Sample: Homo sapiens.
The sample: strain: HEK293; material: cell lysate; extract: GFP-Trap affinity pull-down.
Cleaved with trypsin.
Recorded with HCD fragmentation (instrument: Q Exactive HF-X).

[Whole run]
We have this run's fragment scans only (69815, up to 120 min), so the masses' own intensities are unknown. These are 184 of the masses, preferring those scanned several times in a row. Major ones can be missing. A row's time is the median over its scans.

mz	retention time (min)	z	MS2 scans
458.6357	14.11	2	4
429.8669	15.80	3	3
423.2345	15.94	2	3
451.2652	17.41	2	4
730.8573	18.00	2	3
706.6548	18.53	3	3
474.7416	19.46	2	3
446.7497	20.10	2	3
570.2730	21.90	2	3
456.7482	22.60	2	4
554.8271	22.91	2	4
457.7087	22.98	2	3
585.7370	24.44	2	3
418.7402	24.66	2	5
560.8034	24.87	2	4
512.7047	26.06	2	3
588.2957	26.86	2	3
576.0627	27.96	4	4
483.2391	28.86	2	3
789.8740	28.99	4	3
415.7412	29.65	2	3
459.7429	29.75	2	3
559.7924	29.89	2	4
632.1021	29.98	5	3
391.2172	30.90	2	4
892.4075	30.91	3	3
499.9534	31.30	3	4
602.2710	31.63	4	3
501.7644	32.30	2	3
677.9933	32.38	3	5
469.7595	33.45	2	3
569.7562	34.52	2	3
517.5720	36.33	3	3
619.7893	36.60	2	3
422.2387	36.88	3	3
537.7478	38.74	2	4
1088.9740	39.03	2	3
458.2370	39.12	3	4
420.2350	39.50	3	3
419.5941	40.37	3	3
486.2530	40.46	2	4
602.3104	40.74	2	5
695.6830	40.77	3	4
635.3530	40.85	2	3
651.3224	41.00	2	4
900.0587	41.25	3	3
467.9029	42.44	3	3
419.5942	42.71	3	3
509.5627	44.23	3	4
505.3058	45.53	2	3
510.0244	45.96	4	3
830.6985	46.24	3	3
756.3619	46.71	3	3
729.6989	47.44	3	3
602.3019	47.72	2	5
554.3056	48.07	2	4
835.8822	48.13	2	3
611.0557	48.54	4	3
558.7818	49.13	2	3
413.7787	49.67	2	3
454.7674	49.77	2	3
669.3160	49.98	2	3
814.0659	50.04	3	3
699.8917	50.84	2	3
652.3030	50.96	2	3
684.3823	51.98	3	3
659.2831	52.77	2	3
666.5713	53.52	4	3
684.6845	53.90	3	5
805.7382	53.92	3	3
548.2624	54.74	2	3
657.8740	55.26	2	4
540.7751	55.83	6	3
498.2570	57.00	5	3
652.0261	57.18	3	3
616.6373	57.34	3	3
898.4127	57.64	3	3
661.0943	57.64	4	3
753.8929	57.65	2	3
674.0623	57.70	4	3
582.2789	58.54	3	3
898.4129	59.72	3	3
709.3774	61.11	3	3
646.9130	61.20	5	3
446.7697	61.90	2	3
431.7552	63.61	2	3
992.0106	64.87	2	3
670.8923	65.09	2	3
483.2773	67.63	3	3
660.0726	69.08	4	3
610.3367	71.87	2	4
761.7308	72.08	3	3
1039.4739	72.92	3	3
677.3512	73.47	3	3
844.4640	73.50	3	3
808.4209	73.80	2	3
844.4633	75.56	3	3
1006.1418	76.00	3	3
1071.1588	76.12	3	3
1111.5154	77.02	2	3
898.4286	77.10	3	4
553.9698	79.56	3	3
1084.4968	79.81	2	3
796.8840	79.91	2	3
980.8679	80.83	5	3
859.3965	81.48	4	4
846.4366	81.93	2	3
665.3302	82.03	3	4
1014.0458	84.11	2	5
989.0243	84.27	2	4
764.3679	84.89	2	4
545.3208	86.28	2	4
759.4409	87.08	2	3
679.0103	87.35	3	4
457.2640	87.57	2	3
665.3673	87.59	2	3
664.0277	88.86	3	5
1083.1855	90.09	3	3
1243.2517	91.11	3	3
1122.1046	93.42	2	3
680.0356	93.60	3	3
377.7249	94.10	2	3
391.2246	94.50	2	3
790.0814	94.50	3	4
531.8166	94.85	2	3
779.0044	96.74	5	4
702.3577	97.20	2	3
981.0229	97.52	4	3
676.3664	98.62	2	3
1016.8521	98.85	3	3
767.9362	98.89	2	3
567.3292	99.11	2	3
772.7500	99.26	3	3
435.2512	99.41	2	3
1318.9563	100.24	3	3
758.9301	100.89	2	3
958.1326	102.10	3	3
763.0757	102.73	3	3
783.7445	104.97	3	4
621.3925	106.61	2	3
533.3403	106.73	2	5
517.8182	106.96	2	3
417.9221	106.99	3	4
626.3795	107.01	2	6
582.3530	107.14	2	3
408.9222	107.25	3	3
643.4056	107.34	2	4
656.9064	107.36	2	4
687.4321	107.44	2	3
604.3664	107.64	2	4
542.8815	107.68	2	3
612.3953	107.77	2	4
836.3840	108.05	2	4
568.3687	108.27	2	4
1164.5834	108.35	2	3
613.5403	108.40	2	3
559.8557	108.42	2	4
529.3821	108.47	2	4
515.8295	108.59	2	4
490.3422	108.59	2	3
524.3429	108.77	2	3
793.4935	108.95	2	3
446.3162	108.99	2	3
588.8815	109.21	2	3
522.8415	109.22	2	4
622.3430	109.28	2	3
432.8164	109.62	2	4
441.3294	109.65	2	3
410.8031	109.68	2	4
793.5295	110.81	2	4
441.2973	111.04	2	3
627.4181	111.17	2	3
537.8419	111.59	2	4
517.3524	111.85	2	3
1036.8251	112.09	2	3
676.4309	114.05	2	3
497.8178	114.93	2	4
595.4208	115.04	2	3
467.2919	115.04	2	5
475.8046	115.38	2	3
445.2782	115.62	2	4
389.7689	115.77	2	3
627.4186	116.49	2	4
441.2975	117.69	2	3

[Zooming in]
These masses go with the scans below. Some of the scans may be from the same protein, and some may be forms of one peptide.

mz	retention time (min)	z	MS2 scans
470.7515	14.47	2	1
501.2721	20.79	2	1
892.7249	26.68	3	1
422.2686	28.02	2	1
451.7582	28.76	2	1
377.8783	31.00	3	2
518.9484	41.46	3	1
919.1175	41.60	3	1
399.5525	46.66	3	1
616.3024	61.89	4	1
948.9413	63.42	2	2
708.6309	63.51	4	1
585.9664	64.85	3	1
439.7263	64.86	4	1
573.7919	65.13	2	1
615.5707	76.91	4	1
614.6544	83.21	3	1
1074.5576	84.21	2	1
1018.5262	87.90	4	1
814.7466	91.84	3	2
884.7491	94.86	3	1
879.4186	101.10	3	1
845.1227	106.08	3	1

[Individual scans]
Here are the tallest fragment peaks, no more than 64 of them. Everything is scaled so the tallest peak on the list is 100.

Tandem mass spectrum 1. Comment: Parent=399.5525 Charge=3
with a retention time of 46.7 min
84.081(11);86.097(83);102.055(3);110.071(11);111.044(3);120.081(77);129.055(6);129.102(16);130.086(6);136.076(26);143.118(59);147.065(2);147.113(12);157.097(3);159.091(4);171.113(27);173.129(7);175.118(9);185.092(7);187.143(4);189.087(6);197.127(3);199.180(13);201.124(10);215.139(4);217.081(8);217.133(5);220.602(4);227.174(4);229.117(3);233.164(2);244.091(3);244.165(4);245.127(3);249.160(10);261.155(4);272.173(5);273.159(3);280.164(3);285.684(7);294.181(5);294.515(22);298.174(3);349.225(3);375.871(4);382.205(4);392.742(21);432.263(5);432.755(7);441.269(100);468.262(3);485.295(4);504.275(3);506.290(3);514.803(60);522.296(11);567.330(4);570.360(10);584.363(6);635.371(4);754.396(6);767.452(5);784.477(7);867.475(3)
Candidates:
* LSELGWLHNK | 98%
Peak labels: imm. K-17 84.081, imm. L/I 86.097, imm. E 102.055, imm. H 110.071, y1-18 129.102, y1-17 130.086, y1 147.113, imm. W 159.091, a2 173.129, b2 201.124, y2 261.155, y6 754.396, y7 867.475

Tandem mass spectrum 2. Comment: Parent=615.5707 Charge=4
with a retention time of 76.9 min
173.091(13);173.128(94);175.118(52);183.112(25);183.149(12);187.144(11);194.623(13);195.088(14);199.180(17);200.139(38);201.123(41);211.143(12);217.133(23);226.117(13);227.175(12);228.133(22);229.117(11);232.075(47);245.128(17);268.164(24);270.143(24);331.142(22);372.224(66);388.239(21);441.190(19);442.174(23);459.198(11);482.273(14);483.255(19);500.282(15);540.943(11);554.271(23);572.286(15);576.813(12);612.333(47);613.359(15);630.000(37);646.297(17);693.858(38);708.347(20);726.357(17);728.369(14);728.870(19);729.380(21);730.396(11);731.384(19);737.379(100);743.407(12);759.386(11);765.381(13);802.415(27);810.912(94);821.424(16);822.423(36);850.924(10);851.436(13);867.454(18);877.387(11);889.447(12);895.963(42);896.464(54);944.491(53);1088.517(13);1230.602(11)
Candidates:
* QVCQLPGLFSYAQHIASIDGRR | 99%
Peak labels: int SI-28 173.128, y1 175.118, int SI-18 183.112, int LP-28 183.149, y3(2+) 194.623, a2 200.139, int SI 201.123, int LP 211.143, b2 228.133, int ID 229.117, int CQ 232.075, int LPG 268.164, b3 331.142, y3 388.239, b4-18 441.190, b4-17 442.174, b4 459.198, y14(3+) 540.943, b5-18 554.271, b5 572.286, y10(2+) 576.813, y11(2+) 612.333, y17(3+) 630.000, y12(2+) 693.858, b7-18 708.347, b7 726.357, y13-18(2+) 728.369, y13-17(2+) 728.870, y13(2+) 737.379, y14(2+) 810.912, b8-18 821.424, y15(2+) 867.454, y16(2+) 895.963, y16(2+) isotope 896.464, y17(2+) 944.491

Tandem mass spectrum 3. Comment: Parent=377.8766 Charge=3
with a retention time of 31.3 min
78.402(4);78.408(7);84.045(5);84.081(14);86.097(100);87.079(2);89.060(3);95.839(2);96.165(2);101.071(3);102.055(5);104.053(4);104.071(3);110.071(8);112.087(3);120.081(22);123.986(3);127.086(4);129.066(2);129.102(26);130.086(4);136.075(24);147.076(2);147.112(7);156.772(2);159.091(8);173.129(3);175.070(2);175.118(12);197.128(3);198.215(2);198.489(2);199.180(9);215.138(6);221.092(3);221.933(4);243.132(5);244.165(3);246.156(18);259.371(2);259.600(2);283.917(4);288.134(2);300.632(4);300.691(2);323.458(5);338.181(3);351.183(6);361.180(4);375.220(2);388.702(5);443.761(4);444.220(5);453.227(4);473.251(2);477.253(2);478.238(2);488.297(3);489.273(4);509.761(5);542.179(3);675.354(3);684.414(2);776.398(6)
Candidates:
* IIETWKDAR | 99%
Peak labels: imm. E-18 84.045, imm. K-17 84.081, imm. L/I 86.097, imm. E 102.055, imm. R-17 112.087, imm. W 159.091, y1 175.118, a2 199.180, int IE-28 215.138, int IE 243.132, y2 246.156, int TW 288.134, y5(2+) 338.181, y3 361.180, y6(2+) 388.702, y7-18(2+) 444.220, y7(2+) 453.227, y4 489.273, y8(2+) 509.761, y5 675.354, y6 776.398

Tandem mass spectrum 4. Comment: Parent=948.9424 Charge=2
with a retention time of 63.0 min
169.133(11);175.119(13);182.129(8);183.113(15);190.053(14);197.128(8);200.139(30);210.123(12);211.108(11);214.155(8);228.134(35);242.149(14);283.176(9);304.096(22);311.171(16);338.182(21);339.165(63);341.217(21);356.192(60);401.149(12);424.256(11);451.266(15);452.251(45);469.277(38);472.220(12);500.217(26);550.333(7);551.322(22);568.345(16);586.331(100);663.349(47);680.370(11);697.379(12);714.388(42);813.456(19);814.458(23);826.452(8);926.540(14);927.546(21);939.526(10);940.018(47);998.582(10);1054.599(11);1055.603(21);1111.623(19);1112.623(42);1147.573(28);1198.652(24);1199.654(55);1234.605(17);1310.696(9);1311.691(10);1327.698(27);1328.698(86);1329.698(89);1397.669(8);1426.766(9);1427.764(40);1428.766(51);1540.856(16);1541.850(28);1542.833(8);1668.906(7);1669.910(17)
Candidates:
* [Acetyl]-M[Oxidation]NPVYSPGSSGVPYANAK | 90%
Peak labels: b1 190.053, y2-18 200.139, b2 304.096, b3 401.149, a4 472.220, b4 500.217, y6 663.349, y12 1147.573, y13 1234.605, y14 1397.669

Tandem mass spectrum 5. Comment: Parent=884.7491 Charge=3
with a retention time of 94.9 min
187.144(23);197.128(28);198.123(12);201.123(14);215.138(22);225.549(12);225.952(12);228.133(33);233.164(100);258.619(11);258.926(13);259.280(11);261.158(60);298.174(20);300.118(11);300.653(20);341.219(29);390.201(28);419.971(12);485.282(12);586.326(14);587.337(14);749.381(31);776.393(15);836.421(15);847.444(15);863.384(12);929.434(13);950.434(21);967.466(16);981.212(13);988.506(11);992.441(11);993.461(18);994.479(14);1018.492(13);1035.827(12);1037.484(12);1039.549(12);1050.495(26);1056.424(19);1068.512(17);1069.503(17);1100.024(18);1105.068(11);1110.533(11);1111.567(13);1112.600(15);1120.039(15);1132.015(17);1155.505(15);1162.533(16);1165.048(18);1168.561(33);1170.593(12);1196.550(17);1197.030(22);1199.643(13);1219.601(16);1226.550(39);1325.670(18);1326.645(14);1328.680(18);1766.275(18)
Candidates:
* FLEYSISDEITKAVEDDFVEM[Oxidation]R | 90%
Peak labels: a2 233.164, b2 261.158, b3 390.201, b13(2+) 749.381, y7-64 863.384, y16(2+) 950.434, y18-64(2+) 1018.492, y18(2+) 1050.495, y8 1056.424, y19-64(2+) 1100.024, y19(2+) 1132.015, y9 1155.505, y10-64 1162.533, y20(2+) 1196.550, y10 1226.550

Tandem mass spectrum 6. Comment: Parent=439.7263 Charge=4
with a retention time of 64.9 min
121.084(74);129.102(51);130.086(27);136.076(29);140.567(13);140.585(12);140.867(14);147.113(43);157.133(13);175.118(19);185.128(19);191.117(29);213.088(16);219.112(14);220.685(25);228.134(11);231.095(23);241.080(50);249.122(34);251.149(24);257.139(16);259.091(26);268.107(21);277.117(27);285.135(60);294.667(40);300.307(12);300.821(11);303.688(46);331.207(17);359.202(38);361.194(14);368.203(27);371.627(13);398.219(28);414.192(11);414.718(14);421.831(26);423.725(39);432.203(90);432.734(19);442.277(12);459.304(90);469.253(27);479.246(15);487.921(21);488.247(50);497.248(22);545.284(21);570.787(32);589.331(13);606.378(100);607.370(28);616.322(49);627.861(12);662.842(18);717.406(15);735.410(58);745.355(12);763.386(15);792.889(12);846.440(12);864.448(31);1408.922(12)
Candidates:
* FFHLAFEEEFGRVK | 99%
Peak labels: y1-18 129.102, y1-17 130.086, y1 147.113, int LA-28 157.133, int LA 185.128, int AF-28 191.117, int AF 219.112, int EE-28 231.095, int EE-18 241.080, int FE-28 249.122, int HL 251.149, int FH-28 257.139, int EE 259.091, int FE 277.117, int FH 285.135, y5(2+) 303.688, y6-18(2+) 359.202, int FGR 361.194, int FHL 398.219, b3-18 414.192, y7-18(2+) 423.725, b3 432.203, y7(2+) 432.734, y4-17 442.277, y4 459.304, int FHLA 469.253, y12(3+) 487.921, y8-18(2+) 488.247, y8(2+) 497.248, b4 545.284, y9(2+) 570.787, y5 606.378, b5 616.322, y11(2+) 662.842, y6-18 717.406, y6 735.410, b6 763.386, y7-18 846.440, y7 864.448

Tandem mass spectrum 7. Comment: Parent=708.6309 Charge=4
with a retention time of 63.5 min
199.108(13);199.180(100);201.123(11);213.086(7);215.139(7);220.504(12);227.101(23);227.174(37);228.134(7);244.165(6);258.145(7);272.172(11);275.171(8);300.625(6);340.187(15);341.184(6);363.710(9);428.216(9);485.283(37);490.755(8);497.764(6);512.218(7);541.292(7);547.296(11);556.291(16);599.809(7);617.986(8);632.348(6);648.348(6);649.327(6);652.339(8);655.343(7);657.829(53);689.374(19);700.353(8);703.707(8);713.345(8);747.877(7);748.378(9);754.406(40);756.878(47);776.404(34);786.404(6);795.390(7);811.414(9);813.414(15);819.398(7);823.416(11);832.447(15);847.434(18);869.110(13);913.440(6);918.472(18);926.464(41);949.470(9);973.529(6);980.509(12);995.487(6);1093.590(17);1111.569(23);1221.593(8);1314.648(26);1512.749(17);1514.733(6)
Candidates:
* IIPDSKINVPELPTPDEDNKLEVQK | 90%
Peak labels: int PT 199.108, a2 199.180, int PD 213.086, int PE 227.101, b2 227.174, int IN 228.134, y2-17 258.145, y2 275.171, int PEL 340.187, int PDSK 428.216, int PDSKI 541.292, y16(3+) 617.986, int PDSKIN 655.343, y11(2+) 657.829, y13-18(2+) 747.877, y13-18(2+) isotope 748.378, y13(2+) 756.878, y14(2+) 813.414, y23(3+) 869.110, y16(2+) 926.464, y8 973.529, y11 1314.648, y13 1512.749

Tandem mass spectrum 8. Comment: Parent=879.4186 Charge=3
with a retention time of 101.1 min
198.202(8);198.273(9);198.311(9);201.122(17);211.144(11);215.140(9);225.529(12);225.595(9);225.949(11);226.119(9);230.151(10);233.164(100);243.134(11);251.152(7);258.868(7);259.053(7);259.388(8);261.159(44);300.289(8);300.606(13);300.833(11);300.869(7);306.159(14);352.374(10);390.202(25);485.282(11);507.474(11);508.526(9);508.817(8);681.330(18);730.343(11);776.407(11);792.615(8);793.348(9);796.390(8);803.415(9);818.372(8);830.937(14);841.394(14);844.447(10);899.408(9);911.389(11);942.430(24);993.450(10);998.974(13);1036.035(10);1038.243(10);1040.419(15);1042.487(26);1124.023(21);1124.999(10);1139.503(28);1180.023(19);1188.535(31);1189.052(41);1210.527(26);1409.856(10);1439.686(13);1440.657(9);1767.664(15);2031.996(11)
Against scan 5, the neutral mass is about 15.99 Da lighter. Recurring here: that scan's b2 and b3. Shifted by that mass, divided by the ion's charge: scan 5's y8 to 1040.419, y9 to 1139.503, y16(2+) to 942.430, y18(2+) to 1042.487, y19(2+) to 1124.023.
Candidates:
* FLEYSISDEITKAVEDDFVEMR | 99%
Peak labels: int SI 201.122, int TK 230.151, a2 233.164, int LE 243.134, b2 261.159, y2 306.159, b3 390.202, y5 681.330, y14(2+) 841.394, y7 911.389, y16(2+) 942.430, y17(2+) 998.974, y8 1040.419, y18(2+) 1042.487, y19(2+) 1124.023, y9 1139.503, y20-17(2+) 1180.023, y20(2+) 1188.535, y10 1210.527, y12 1439.686

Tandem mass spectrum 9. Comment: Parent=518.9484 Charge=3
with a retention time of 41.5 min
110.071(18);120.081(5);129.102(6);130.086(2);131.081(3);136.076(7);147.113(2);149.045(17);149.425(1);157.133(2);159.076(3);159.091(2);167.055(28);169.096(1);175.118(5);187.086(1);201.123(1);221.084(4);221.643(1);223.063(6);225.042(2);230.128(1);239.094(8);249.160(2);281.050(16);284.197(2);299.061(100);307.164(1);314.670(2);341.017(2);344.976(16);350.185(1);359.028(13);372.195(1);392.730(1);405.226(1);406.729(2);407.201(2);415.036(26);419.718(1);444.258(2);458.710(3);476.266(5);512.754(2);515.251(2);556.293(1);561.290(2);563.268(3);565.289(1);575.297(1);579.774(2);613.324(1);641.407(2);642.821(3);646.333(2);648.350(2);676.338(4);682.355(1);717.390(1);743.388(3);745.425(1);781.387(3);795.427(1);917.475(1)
Candidates:
* RRWEALPAMPTAR | 90%
Peak labels: imm. W 159.091, y1 175.118, b4(2+) 314.670, b5(2+) 350.185, y7(2+) 372.195, b6(2+) 406.729, y4 444.258, b9(2+) 556.293, y5 575.297, y6 646.333, y7 743.388, b6-17 795.427

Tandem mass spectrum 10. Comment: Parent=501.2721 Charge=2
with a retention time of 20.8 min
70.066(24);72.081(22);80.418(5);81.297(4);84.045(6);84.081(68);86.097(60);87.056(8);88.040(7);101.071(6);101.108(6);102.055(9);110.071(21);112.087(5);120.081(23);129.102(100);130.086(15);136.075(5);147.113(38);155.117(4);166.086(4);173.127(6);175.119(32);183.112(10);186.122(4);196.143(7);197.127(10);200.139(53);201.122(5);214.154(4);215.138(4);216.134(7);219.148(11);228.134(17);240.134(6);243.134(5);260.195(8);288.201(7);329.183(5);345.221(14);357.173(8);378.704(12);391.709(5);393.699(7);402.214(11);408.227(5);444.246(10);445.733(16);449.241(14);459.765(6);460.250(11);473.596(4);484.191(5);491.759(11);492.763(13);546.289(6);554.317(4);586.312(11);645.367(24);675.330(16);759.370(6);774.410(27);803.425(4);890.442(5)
Candidates:
* NLEGKDIGR | 99%
Peak labels: imm. E-18 84.045, imm. K-17 84.081, imm. L/I 86.097, a1 87.056, imm. D 88.040, imm. K 101.108, imm. E 102.055, imm. R-17 112.087, y1 175.119, a2 200.139, b2 228.134, a3 329.183, y3 345.221, b3 357.173, y7-18(2+) 378.704, y8(2+) 444.246, y4 460.250, precursor-17(2+) 492.763, y6 645.367, y7 774.410

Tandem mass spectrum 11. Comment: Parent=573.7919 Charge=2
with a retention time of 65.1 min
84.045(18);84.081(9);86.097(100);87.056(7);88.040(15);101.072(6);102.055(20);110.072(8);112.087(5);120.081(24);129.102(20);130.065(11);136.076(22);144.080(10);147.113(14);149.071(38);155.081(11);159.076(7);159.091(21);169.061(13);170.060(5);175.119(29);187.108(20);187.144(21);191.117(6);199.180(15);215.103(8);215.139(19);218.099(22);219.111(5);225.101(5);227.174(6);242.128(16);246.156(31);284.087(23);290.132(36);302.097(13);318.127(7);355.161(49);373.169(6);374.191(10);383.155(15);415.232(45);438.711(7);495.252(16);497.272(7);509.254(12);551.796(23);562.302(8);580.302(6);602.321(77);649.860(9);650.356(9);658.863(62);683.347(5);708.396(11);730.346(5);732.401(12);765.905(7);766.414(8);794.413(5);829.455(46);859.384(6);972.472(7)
Candidates:
* WMPGITQWK | 99%
Peak labels: imm. Q-17 84.045, imm. K-17 84.081, imm. L/I 86.097, imm. Q 101.072, y1-18 129.102, y1 147.113, imm. W 159.091, a2 290.132, b2 318.127, y7(2+) 415.232, int PGITQ 497.272, y4 562.302, int PGITQW 683.347, y6 732.401, y7 829.455

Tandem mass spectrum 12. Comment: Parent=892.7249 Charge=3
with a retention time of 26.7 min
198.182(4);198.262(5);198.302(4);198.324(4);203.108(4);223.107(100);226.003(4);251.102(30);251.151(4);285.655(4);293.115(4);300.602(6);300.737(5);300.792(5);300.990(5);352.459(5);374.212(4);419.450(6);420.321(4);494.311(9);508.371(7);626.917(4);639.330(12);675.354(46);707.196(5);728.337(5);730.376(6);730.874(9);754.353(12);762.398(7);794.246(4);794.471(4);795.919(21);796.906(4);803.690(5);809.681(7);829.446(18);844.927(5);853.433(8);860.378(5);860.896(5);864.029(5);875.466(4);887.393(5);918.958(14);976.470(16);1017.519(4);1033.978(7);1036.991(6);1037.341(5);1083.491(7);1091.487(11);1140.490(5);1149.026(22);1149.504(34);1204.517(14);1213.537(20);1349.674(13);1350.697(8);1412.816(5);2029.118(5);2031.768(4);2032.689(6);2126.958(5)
Candidates:
* SYEDDDDMDLQPNKQKDQHAGAR | 99%
Peak labels: a2 223.107, b2 251.102, int YE 293.115, y4 374.212, y6 639.330, y12(2+) 675.354, y13-18(2+) 730.376, y13-17(2+) 730.874, y7 754.353, y14(2+) 795.919, y15-17(2+) 844.927, y15(2+) 853.433, y16(2+) 918.958, y17(2+) 976.470, y18(2+) 1033.978, y19(2+) 1091.487, y20-17(2+) 1140.490, y20(2+) 1149.026, y21-18(2+) 1204.517, y21(2+) 1213.537

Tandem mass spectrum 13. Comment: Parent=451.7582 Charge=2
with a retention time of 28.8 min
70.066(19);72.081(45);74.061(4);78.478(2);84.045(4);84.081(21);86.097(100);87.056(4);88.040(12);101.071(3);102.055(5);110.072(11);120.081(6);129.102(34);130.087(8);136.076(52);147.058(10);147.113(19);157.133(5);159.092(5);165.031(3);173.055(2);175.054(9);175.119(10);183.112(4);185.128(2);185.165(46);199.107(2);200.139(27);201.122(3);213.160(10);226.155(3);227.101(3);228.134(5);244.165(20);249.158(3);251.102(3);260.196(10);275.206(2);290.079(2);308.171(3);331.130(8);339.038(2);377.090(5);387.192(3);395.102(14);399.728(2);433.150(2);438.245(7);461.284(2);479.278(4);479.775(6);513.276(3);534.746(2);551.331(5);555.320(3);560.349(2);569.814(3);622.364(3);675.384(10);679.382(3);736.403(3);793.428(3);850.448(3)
Candidates:
* NIDVWKK | 99%
Peak labels: imm. V 72.081, imm. K-17 84.081, imm. L/I 86.097, a1 87.056, imm. D 88.040, y1-18 129.102, y1-17 130.087, y1 147.113, imm. W 159.092, a2 200.139, b2 228.134, y2 275.206, y3 461.284, y4 560.349, y5 675.384

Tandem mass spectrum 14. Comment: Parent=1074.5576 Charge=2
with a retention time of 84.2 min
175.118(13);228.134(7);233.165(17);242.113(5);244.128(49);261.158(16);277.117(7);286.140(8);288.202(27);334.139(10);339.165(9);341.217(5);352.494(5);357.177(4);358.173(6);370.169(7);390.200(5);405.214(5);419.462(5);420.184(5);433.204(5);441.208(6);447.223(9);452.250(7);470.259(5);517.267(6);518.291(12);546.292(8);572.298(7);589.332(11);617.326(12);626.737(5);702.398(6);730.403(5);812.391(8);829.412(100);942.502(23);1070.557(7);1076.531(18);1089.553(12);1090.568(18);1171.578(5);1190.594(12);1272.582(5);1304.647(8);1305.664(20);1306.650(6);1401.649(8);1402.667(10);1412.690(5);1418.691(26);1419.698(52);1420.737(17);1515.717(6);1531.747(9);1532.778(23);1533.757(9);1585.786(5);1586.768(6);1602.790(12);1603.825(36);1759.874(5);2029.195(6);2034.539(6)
Candidates:
* LFEGVAINNTFLPSQNDLR | 99%
Peak labels: y1 175.118, int GVA 228.134, a2 233.165, b2 261.158, int EGV 286.140, y2 288.202, int FEG 334.139, int GVAI 341.217, int EGVA 357.177, b3 390.200, int FEGV 433.204, b4 447.223, y4 517.267, a5 518.291, b5 546.292, a6 589.332, b6 617.326, b7 730.403, y7-17 812.391, y7 829.412, y8 942.502, y9 1089.553, y10 1190.594, y11 1304.647, y12-17 1401.649, y12 1418.691, y13 1531.747, y14-17 1585.786, y14 1602.790

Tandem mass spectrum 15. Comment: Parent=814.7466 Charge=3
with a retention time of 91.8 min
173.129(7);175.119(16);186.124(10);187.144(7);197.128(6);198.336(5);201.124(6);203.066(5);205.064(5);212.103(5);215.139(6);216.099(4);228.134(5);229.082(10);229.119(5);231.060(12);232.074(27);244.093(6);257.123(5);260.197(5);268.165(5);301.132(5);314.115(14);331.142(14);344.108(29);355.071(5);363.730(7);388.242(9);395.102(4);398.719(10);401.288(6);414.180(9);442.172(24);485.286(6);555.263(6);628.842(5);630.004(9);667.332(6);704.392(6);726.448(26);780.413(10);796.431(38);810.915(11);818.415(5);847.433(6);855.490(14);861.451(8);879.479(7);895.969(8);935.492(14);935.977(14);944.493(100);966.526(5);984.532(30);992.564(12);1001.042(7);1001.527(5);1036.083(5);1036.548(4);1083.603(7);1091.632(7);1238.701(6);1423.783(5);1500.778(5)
Compared with scan 2, this peptide measures about 17.04 Da lighter. The peaks in common include that scan's y1, y3, y14(2+), y16(2+) and y17(2+). Shifted by that mass: that scan's b4 to 442.172, b5 to 555.263.
Candidates:
* [Gln->pyro-Glu]-QVCQLPGLFSYAQHIASIDGRR | 90%
Peak labels: y1 175.119, int LPG 268.165, b3 314.115, int VCQ 331.142, y3 388.242, a4 414.180, b4 442.172, b5 555.263, y14(2+) 810.915, y16(2+) 895.969, y17-18(2+) 935.492, y17-17(2+) 935.977, y17(2+) 944.493, y18(2+) 1001.042

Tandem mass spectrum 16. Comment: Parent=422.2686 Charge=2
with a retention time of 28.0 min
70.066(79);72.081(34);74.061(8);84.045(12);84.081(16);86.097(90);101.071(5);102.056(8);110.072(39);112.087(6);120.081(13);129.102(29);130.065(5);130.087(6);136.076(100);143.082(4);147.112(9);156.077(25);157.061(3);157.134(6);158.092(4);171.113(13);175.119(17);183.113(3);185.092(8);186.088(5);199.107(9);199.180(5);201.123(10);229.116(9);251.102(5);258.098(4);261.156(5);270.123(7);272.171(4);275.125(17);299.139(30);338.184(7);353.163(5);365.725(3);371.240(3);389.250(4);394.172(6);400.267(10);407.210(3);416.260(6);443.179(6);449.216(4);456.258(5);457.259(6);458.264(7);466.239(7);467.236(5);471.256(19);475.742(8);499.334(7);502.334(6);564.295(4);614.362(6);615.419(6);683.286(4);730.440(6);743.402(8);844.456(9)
Candidates:
* LDILKNK | 99%
Peak labels: imm. K-17 84.081, imm. L/I 86.097, y1-18 129.102, y1-17 130.087, y1 147.112, a2 201.123, b2 229.116, y2 261.156, y6(2+) 365.725, y3-18 371.240, y3 389.250, y4 502.334, y5 615.419, y6 730.440

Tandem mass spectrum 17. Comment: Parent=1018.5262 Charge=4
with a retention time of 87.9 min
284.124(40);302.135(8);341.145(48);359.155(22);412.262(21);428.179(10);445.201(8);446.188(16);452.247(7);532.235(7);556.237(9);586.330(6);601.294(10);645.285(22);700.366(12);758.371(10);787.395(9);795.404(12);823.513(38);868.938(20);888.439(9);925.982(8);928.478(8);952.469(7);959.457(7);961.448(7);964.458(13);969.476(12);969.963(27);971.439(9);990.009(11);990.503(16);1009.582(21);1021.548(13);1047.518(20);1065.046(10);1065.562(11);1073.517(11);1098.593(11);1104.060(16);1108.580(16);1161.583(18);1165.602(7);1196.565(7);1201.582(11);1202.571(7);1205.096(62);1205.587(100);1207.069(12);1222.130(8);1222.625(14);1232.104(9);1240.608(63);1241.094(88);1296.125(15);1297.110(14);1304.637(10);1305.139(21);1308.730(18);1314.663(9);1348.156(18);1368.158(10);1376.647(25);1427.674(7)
Candidates:
* RLETEASTGQQLNSLNLSSPFDLNFPLPGEKGPACLVK | 90%
Peak labels: b11(2+) 601.294, b6 700.366, b14(2+) 758.371, b7 787.395, b8 888.439, b17(2+) 928.478, y19(2+) 1021.548, y20(2+) 1065.046, b10 1073.517, y11 1098.593, y21(2+) 1108.580, b11 1201.582, y23(2+) 1222.130, y23(2+) isotope 1222.625, y13 1308.730, b12 1314.663

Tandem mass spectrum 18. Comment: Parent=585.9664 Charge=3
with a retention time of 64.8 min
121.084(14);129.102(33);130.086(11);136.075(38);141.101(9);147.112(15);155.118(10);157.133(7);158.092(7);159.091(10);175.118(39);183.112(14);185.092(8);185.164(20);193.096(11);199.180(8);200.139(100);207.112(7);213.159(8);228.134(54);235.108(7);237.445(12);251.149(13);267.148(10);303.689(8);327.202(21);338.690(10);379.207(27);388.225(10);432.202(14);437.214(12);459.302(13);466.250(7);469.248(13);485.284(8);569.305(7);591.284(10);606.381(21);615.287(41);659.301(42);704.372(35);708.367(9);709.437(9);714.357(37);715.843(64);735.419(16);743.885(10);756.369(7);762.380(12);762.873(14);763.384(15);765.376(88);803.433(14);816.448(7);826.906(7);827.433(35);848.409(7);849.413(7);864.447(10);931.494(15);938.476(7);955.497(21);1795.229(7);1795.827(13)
Same neutral mass as scan 6, at another charge and at about the same time. The peaks in common include scan 6's b3, b6, y1, y4, y5, y5(2+), y6 and y7.
Candidates:
* FFHLAFEEEFGRVK | 90%
Peak labels: y1-18 129.102, y1-17 130.086, y1 147.112, a2 267.148, y5(2+) 303.689, b3 432.202, y4 459.302, y5 606.381, y6 735.419, b6 763.384, y7 864.447

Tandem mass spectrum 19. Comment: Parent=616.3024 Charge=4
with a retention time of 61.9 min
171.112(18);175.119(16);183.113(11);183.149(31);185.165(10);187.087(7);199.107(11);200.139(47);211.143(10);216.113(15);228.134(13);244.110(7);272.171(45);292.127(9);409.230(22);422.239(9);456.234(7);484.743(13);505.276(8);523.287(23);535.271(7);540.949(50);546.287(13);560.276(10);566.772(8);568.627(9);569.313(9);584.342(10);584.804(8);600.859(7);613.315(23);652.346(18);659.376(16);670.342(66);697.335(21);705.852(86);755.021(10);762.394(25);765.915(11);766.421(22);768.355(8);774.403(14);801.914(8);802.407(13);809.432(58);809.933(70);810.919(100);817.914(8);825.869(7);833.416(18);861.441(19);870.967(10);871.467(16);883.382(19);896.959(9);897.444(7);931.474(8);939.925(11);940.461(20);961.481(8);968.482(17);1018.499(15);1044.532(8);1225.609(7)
Candidates:
* KAPSSLIDDCMEKFSLHEQQR | 90%
Peak labels: y1 175.119, b2-17 183.113, b2 200.139, y4 560.276, b6 584.342, y5 697.335, y19(3+) 755.021, y12(2+) 768.355, y13(2+) 825.869, y14(2+) 883.382, y7 897.444, y15(2+) 939.925

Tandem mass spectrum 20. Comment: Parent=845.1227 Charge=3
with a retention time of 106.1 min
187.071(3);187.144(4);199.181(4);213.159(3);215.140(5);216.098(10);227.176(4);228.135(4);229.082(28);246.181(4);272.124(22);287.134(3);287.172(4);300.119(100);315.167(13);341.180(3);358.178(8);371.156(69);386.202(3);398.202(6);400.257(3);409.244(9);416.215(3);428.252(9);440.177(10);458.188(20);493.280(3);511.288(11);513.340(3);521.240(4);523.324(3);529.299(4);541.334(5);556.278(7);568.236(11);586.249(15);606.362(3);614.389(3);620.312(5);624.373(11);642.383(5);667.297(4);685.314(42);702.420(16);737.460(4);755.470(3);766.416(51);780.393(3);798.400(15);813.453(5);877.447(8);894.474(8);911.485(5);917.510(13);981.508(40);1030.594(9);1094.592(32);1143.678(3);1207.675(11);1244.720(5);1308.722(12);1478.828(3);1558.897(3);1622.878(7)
Candidates:
* [Acetyl]-ADAASQVLLGSGLTILSQPLM[Oxidation]YVK | 99%
Peak labels: int DA 187.071, int LT-28 187.144, int LL-28 199.181, int VL 213.159, int LT 215.140, int SQ 216.098, int LL 227.176, int QV 228.135, b2 229.082, y2 246.181, a3 272.124, int ASQ 287.134, b3 300.119, int SQV 315.167, int PLM[Oxidation] 358.178, b4 371.156, int ASQV 386.202, y3 409.244, int SQVL 428.252, b5-18 440.177, b5 458.188, int PLM[Oxidation]Y 521.240, y4 556.278, b6-18 568.236, b6 586.249, int PLM[Oxidation]YV 620.312, b7 685.314, y6-64 702.420, y6 766.416, b8-18 780.393, b8 798.400, y7-17 877.447, y7 894.474, b9 911.485, y8-64 917.510, y8 981.508, y9-64 1030.594, y9 1094.592, y10-64 1143.678, y10 1207.675, y11-64 1244.720, y11 1308.722, y13 1478.828, y15 1622.878

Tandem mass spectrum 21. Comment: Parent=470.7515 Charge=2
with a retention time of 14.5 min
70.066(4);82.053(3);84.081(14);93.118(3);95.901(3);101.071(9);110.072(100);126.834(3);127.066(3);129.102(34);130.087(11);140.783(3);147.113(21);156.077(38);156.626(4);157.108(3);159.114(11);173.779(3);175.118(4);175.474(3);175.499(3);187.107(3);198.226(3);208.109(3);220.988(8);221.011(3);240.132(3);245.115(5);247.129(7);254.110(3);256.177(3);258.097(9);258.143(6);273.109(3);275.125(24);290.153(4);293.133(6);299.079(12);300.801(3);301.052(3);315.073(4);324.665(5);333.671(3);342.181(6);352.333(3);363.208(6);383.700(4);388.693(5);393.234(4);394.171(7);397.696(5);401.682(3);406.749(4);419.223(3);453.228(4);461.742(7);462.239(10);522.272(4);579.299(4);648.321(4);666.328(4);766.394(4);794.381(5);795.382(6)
Candidates:
* RVHEGSQK | 99%
Peak labels: imm. K-17 84.081, imm. Q 101.071, imm. H 110.072, y1-18 129.102, y1-17 130.087, y1 147.113, b2 256.177, y2-17 258.143, b5(2+) 290.153, b6-18(2+) 324.665, b6(2+) 333.671, y7-18(2+) 383.700, b7-18(2+) 388.693, b3 393.234, b7(2+) 397.696, y4 419.223, precursor-18(2+) 461.742, precursor-17(2+) 462.239, b4 522.272, b5 579.299, b6-18 648.321, b6 666.328, y7-18 766.394, b7 794.381

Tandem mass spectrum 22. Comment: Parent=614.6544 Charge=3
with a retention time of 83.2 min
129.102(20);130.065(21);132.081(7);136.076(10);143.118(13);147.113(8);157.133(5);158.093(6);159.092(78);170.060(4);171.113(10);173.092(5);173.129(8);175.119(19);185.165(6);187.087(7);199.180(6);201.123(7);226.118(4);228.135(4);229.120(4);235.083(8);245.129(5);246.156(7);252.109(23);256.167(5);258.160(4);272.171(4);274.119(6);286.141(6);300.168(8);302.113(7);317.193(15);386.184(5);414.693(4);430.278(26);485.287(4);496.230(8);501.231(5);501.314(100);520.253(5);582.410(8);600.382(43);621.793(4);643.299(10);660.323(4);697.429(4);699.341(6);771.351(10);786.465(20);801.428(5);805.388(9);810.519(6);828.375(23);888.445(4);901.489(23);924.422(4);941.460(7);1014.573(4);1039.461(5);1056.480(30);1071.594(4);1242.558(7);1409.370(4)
Candidates:
* NHPFFQGLDWVALAAR | 99%
Peak labels: int GL-28 143.118, y1-17 158.093, imm. W 159.092, int GL 171.113, y1 175.119, int LD-28 201.123, int LD 229.120, b2-17 235.083, int PF 245.129, y2 246.156, b2 252.109, int ALA 256.167, int DW-28 274.119, int GLD 286.141, y3-17 300.168, int DW 302.113, y3 317.193, b6(2+) 386.184, b7(2+) 414.693, y4 430.278, b4 496.230, y5 501.314, int PFFQ 520.253, y6 600.382, b10(2+) 621.793, b5 643.299, b6 771.351, y7 786.465, b7 828.375, y8 901.489, b8 941.460, y9 1014.573, b9-17 1039.461, b9 1056.480, y10 1071.594, b10 1242.558

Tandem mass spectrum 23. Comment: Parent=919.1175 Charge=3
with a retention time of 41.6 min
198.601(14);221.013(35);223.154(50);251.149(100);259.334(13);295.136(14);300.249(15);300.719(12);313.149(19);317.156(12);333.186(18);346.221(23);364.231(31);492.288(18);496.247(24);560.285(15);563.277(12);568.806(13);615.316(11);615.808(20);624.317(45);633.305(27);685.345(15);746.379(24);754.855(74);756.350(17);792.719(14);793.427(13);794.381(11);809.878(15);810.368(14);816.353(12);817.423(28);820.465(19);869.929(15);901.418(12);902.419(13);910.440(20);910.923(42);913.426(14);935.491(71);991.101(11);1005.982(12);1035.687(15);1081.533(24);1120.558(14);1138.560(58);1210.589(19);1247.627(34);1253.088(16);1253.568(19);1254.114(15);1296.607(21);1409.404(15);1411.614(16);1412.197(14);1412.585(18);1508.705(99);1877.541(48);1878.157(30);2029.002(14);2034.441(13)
Candidates:
* HLIQKAEDPSQPDSAGYTALHYASR | 99%
Peak labels: a2 223.154, b2 251.149, int PSQ-18 295.136, int PSQ 313.149, y5(2+) 317.156, y3 333.186, b3-18 346.221, b3 364.231, b4 492.288, y4 496.247, b10(2+) 560.285, b11-18(2+) 615.316, b11-17(2+) 615.808, b11(2+) 624.317, y5 633.305, y6 746.379, y14(2+) 754.855, y15-18(2+) 809.878, y15-17(2+) 810.368, y7 817.423, b7 820.465, y17-17(2+) 902.419, y17(2+) 910.923, precursor-17(3+) 913.426, b8 935.491, y9 1081.533, y10-18 1120.558, y10 1138.560, b11 1247.627, y23(2+) 1253.088, y12 1296.607, y14 1508.705

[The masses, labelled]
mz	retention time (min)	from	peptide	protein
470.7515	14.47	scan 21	RVHEGSQK	TBC1D4
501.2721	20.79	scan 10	NLEGKDIGR	RAD54B
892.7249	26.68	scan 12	SYEDDDDMDLQPNKQKDQHAGAR	MCMBP
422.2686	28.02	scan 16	LDILKNK	TBC1D4
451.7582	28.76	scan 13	NIDVWKK	NSUN2
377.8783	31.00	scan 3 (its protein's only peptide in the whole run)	IIETWKDAR	DUSP19 (rests on one peptide)
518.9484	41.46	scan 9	RRWEALPAMPTAR	KLHDC8B
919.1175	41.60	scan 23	HLIQKAEDPSQPDSAGYTALHYASR	ANKRD39
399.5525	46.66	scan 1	LSELGWLHNK	TUBGCP3
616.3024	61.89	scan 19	KAPSSLIDDCMEKFSLHEQQR	TBC1D4
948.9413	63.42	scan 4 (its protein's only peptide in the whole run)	[Acetyl]-M[Oxidation]NPVYSPGSSGVPYANAK	FAM168B (rests on one peptide)
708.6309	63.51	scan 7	IIPDSKINVPELPTPDEDNKLEVQK	ZW10
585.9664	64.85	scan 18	FFHLAFEEEFGRVK	EIF3I
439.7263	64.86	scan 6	FFHLAFEEEFGRVK	EIF3I
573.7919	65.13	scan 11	WMPGITQWK	NSUN2
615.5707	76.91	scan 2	QVCQLPGLFSYAQHIASIDGRR	MTCH2
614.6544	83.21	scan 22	NHPFFQGLDWVALAAR	RPS6KA4
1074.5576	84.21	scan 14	LFEGVAINNTFLPSQNDLR	RAD54B
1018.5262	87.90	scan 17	RLETEASTGQQLNSLNLSSPFDLNFPLPGEKGPACLVK	MCMBP
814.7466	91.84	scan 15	[Gln->pyro-Glu]-QVCQLPGLFSYAQHIASIDGRR	MTCH2
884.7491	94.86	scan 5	FLEYSISDEITKAVEDDFVEM[Oxidation]R	MCMBP
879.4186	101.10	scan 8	FLEYSISDEITKAVEDDFVEMR	MCMBP
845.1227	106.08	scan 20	[Acetyl]-ADAASQVLLGSGLTILSQPLM[Oxidation]YVK	MTCH2

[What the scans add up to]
- Scans 2, 15 and 20: 2 peptides of Mitochondrial carrier homolog 2 (MTCH2, Q9Y6C9). These scans cover residues 2-25 and 47-68 of its 303 residues.
- Scans 5, 8, 12 and 17: 3 peptides of Mini-chromosome maintenance complex-binding protein (MCMBP, Q9BTE3). These scans cover residues 167-189, 205-242 and 560-581 of its 642 residues.
- Scans 10 and 14: 2 peptides of DNA repair and recombination protein RAD54B (RAD54B, Q9Y620). These scans cover residues 43-61 and 158-166 of its 910 residues.
- Scans 11 and 13: 2 peptides of RNA cytosine C(5)-methyltransferase NSUN2 (NSUN2, Q08J23). These scans cover residues 280-286 and 357-365 of its 767 residues.
- Scans 16, 19 and 21: 3 peptides of TBC1 domain family member 4 (TBC1D4, O60343). These scans cover residues 216-236, 325-332 and 556-562 of its 1298 residues.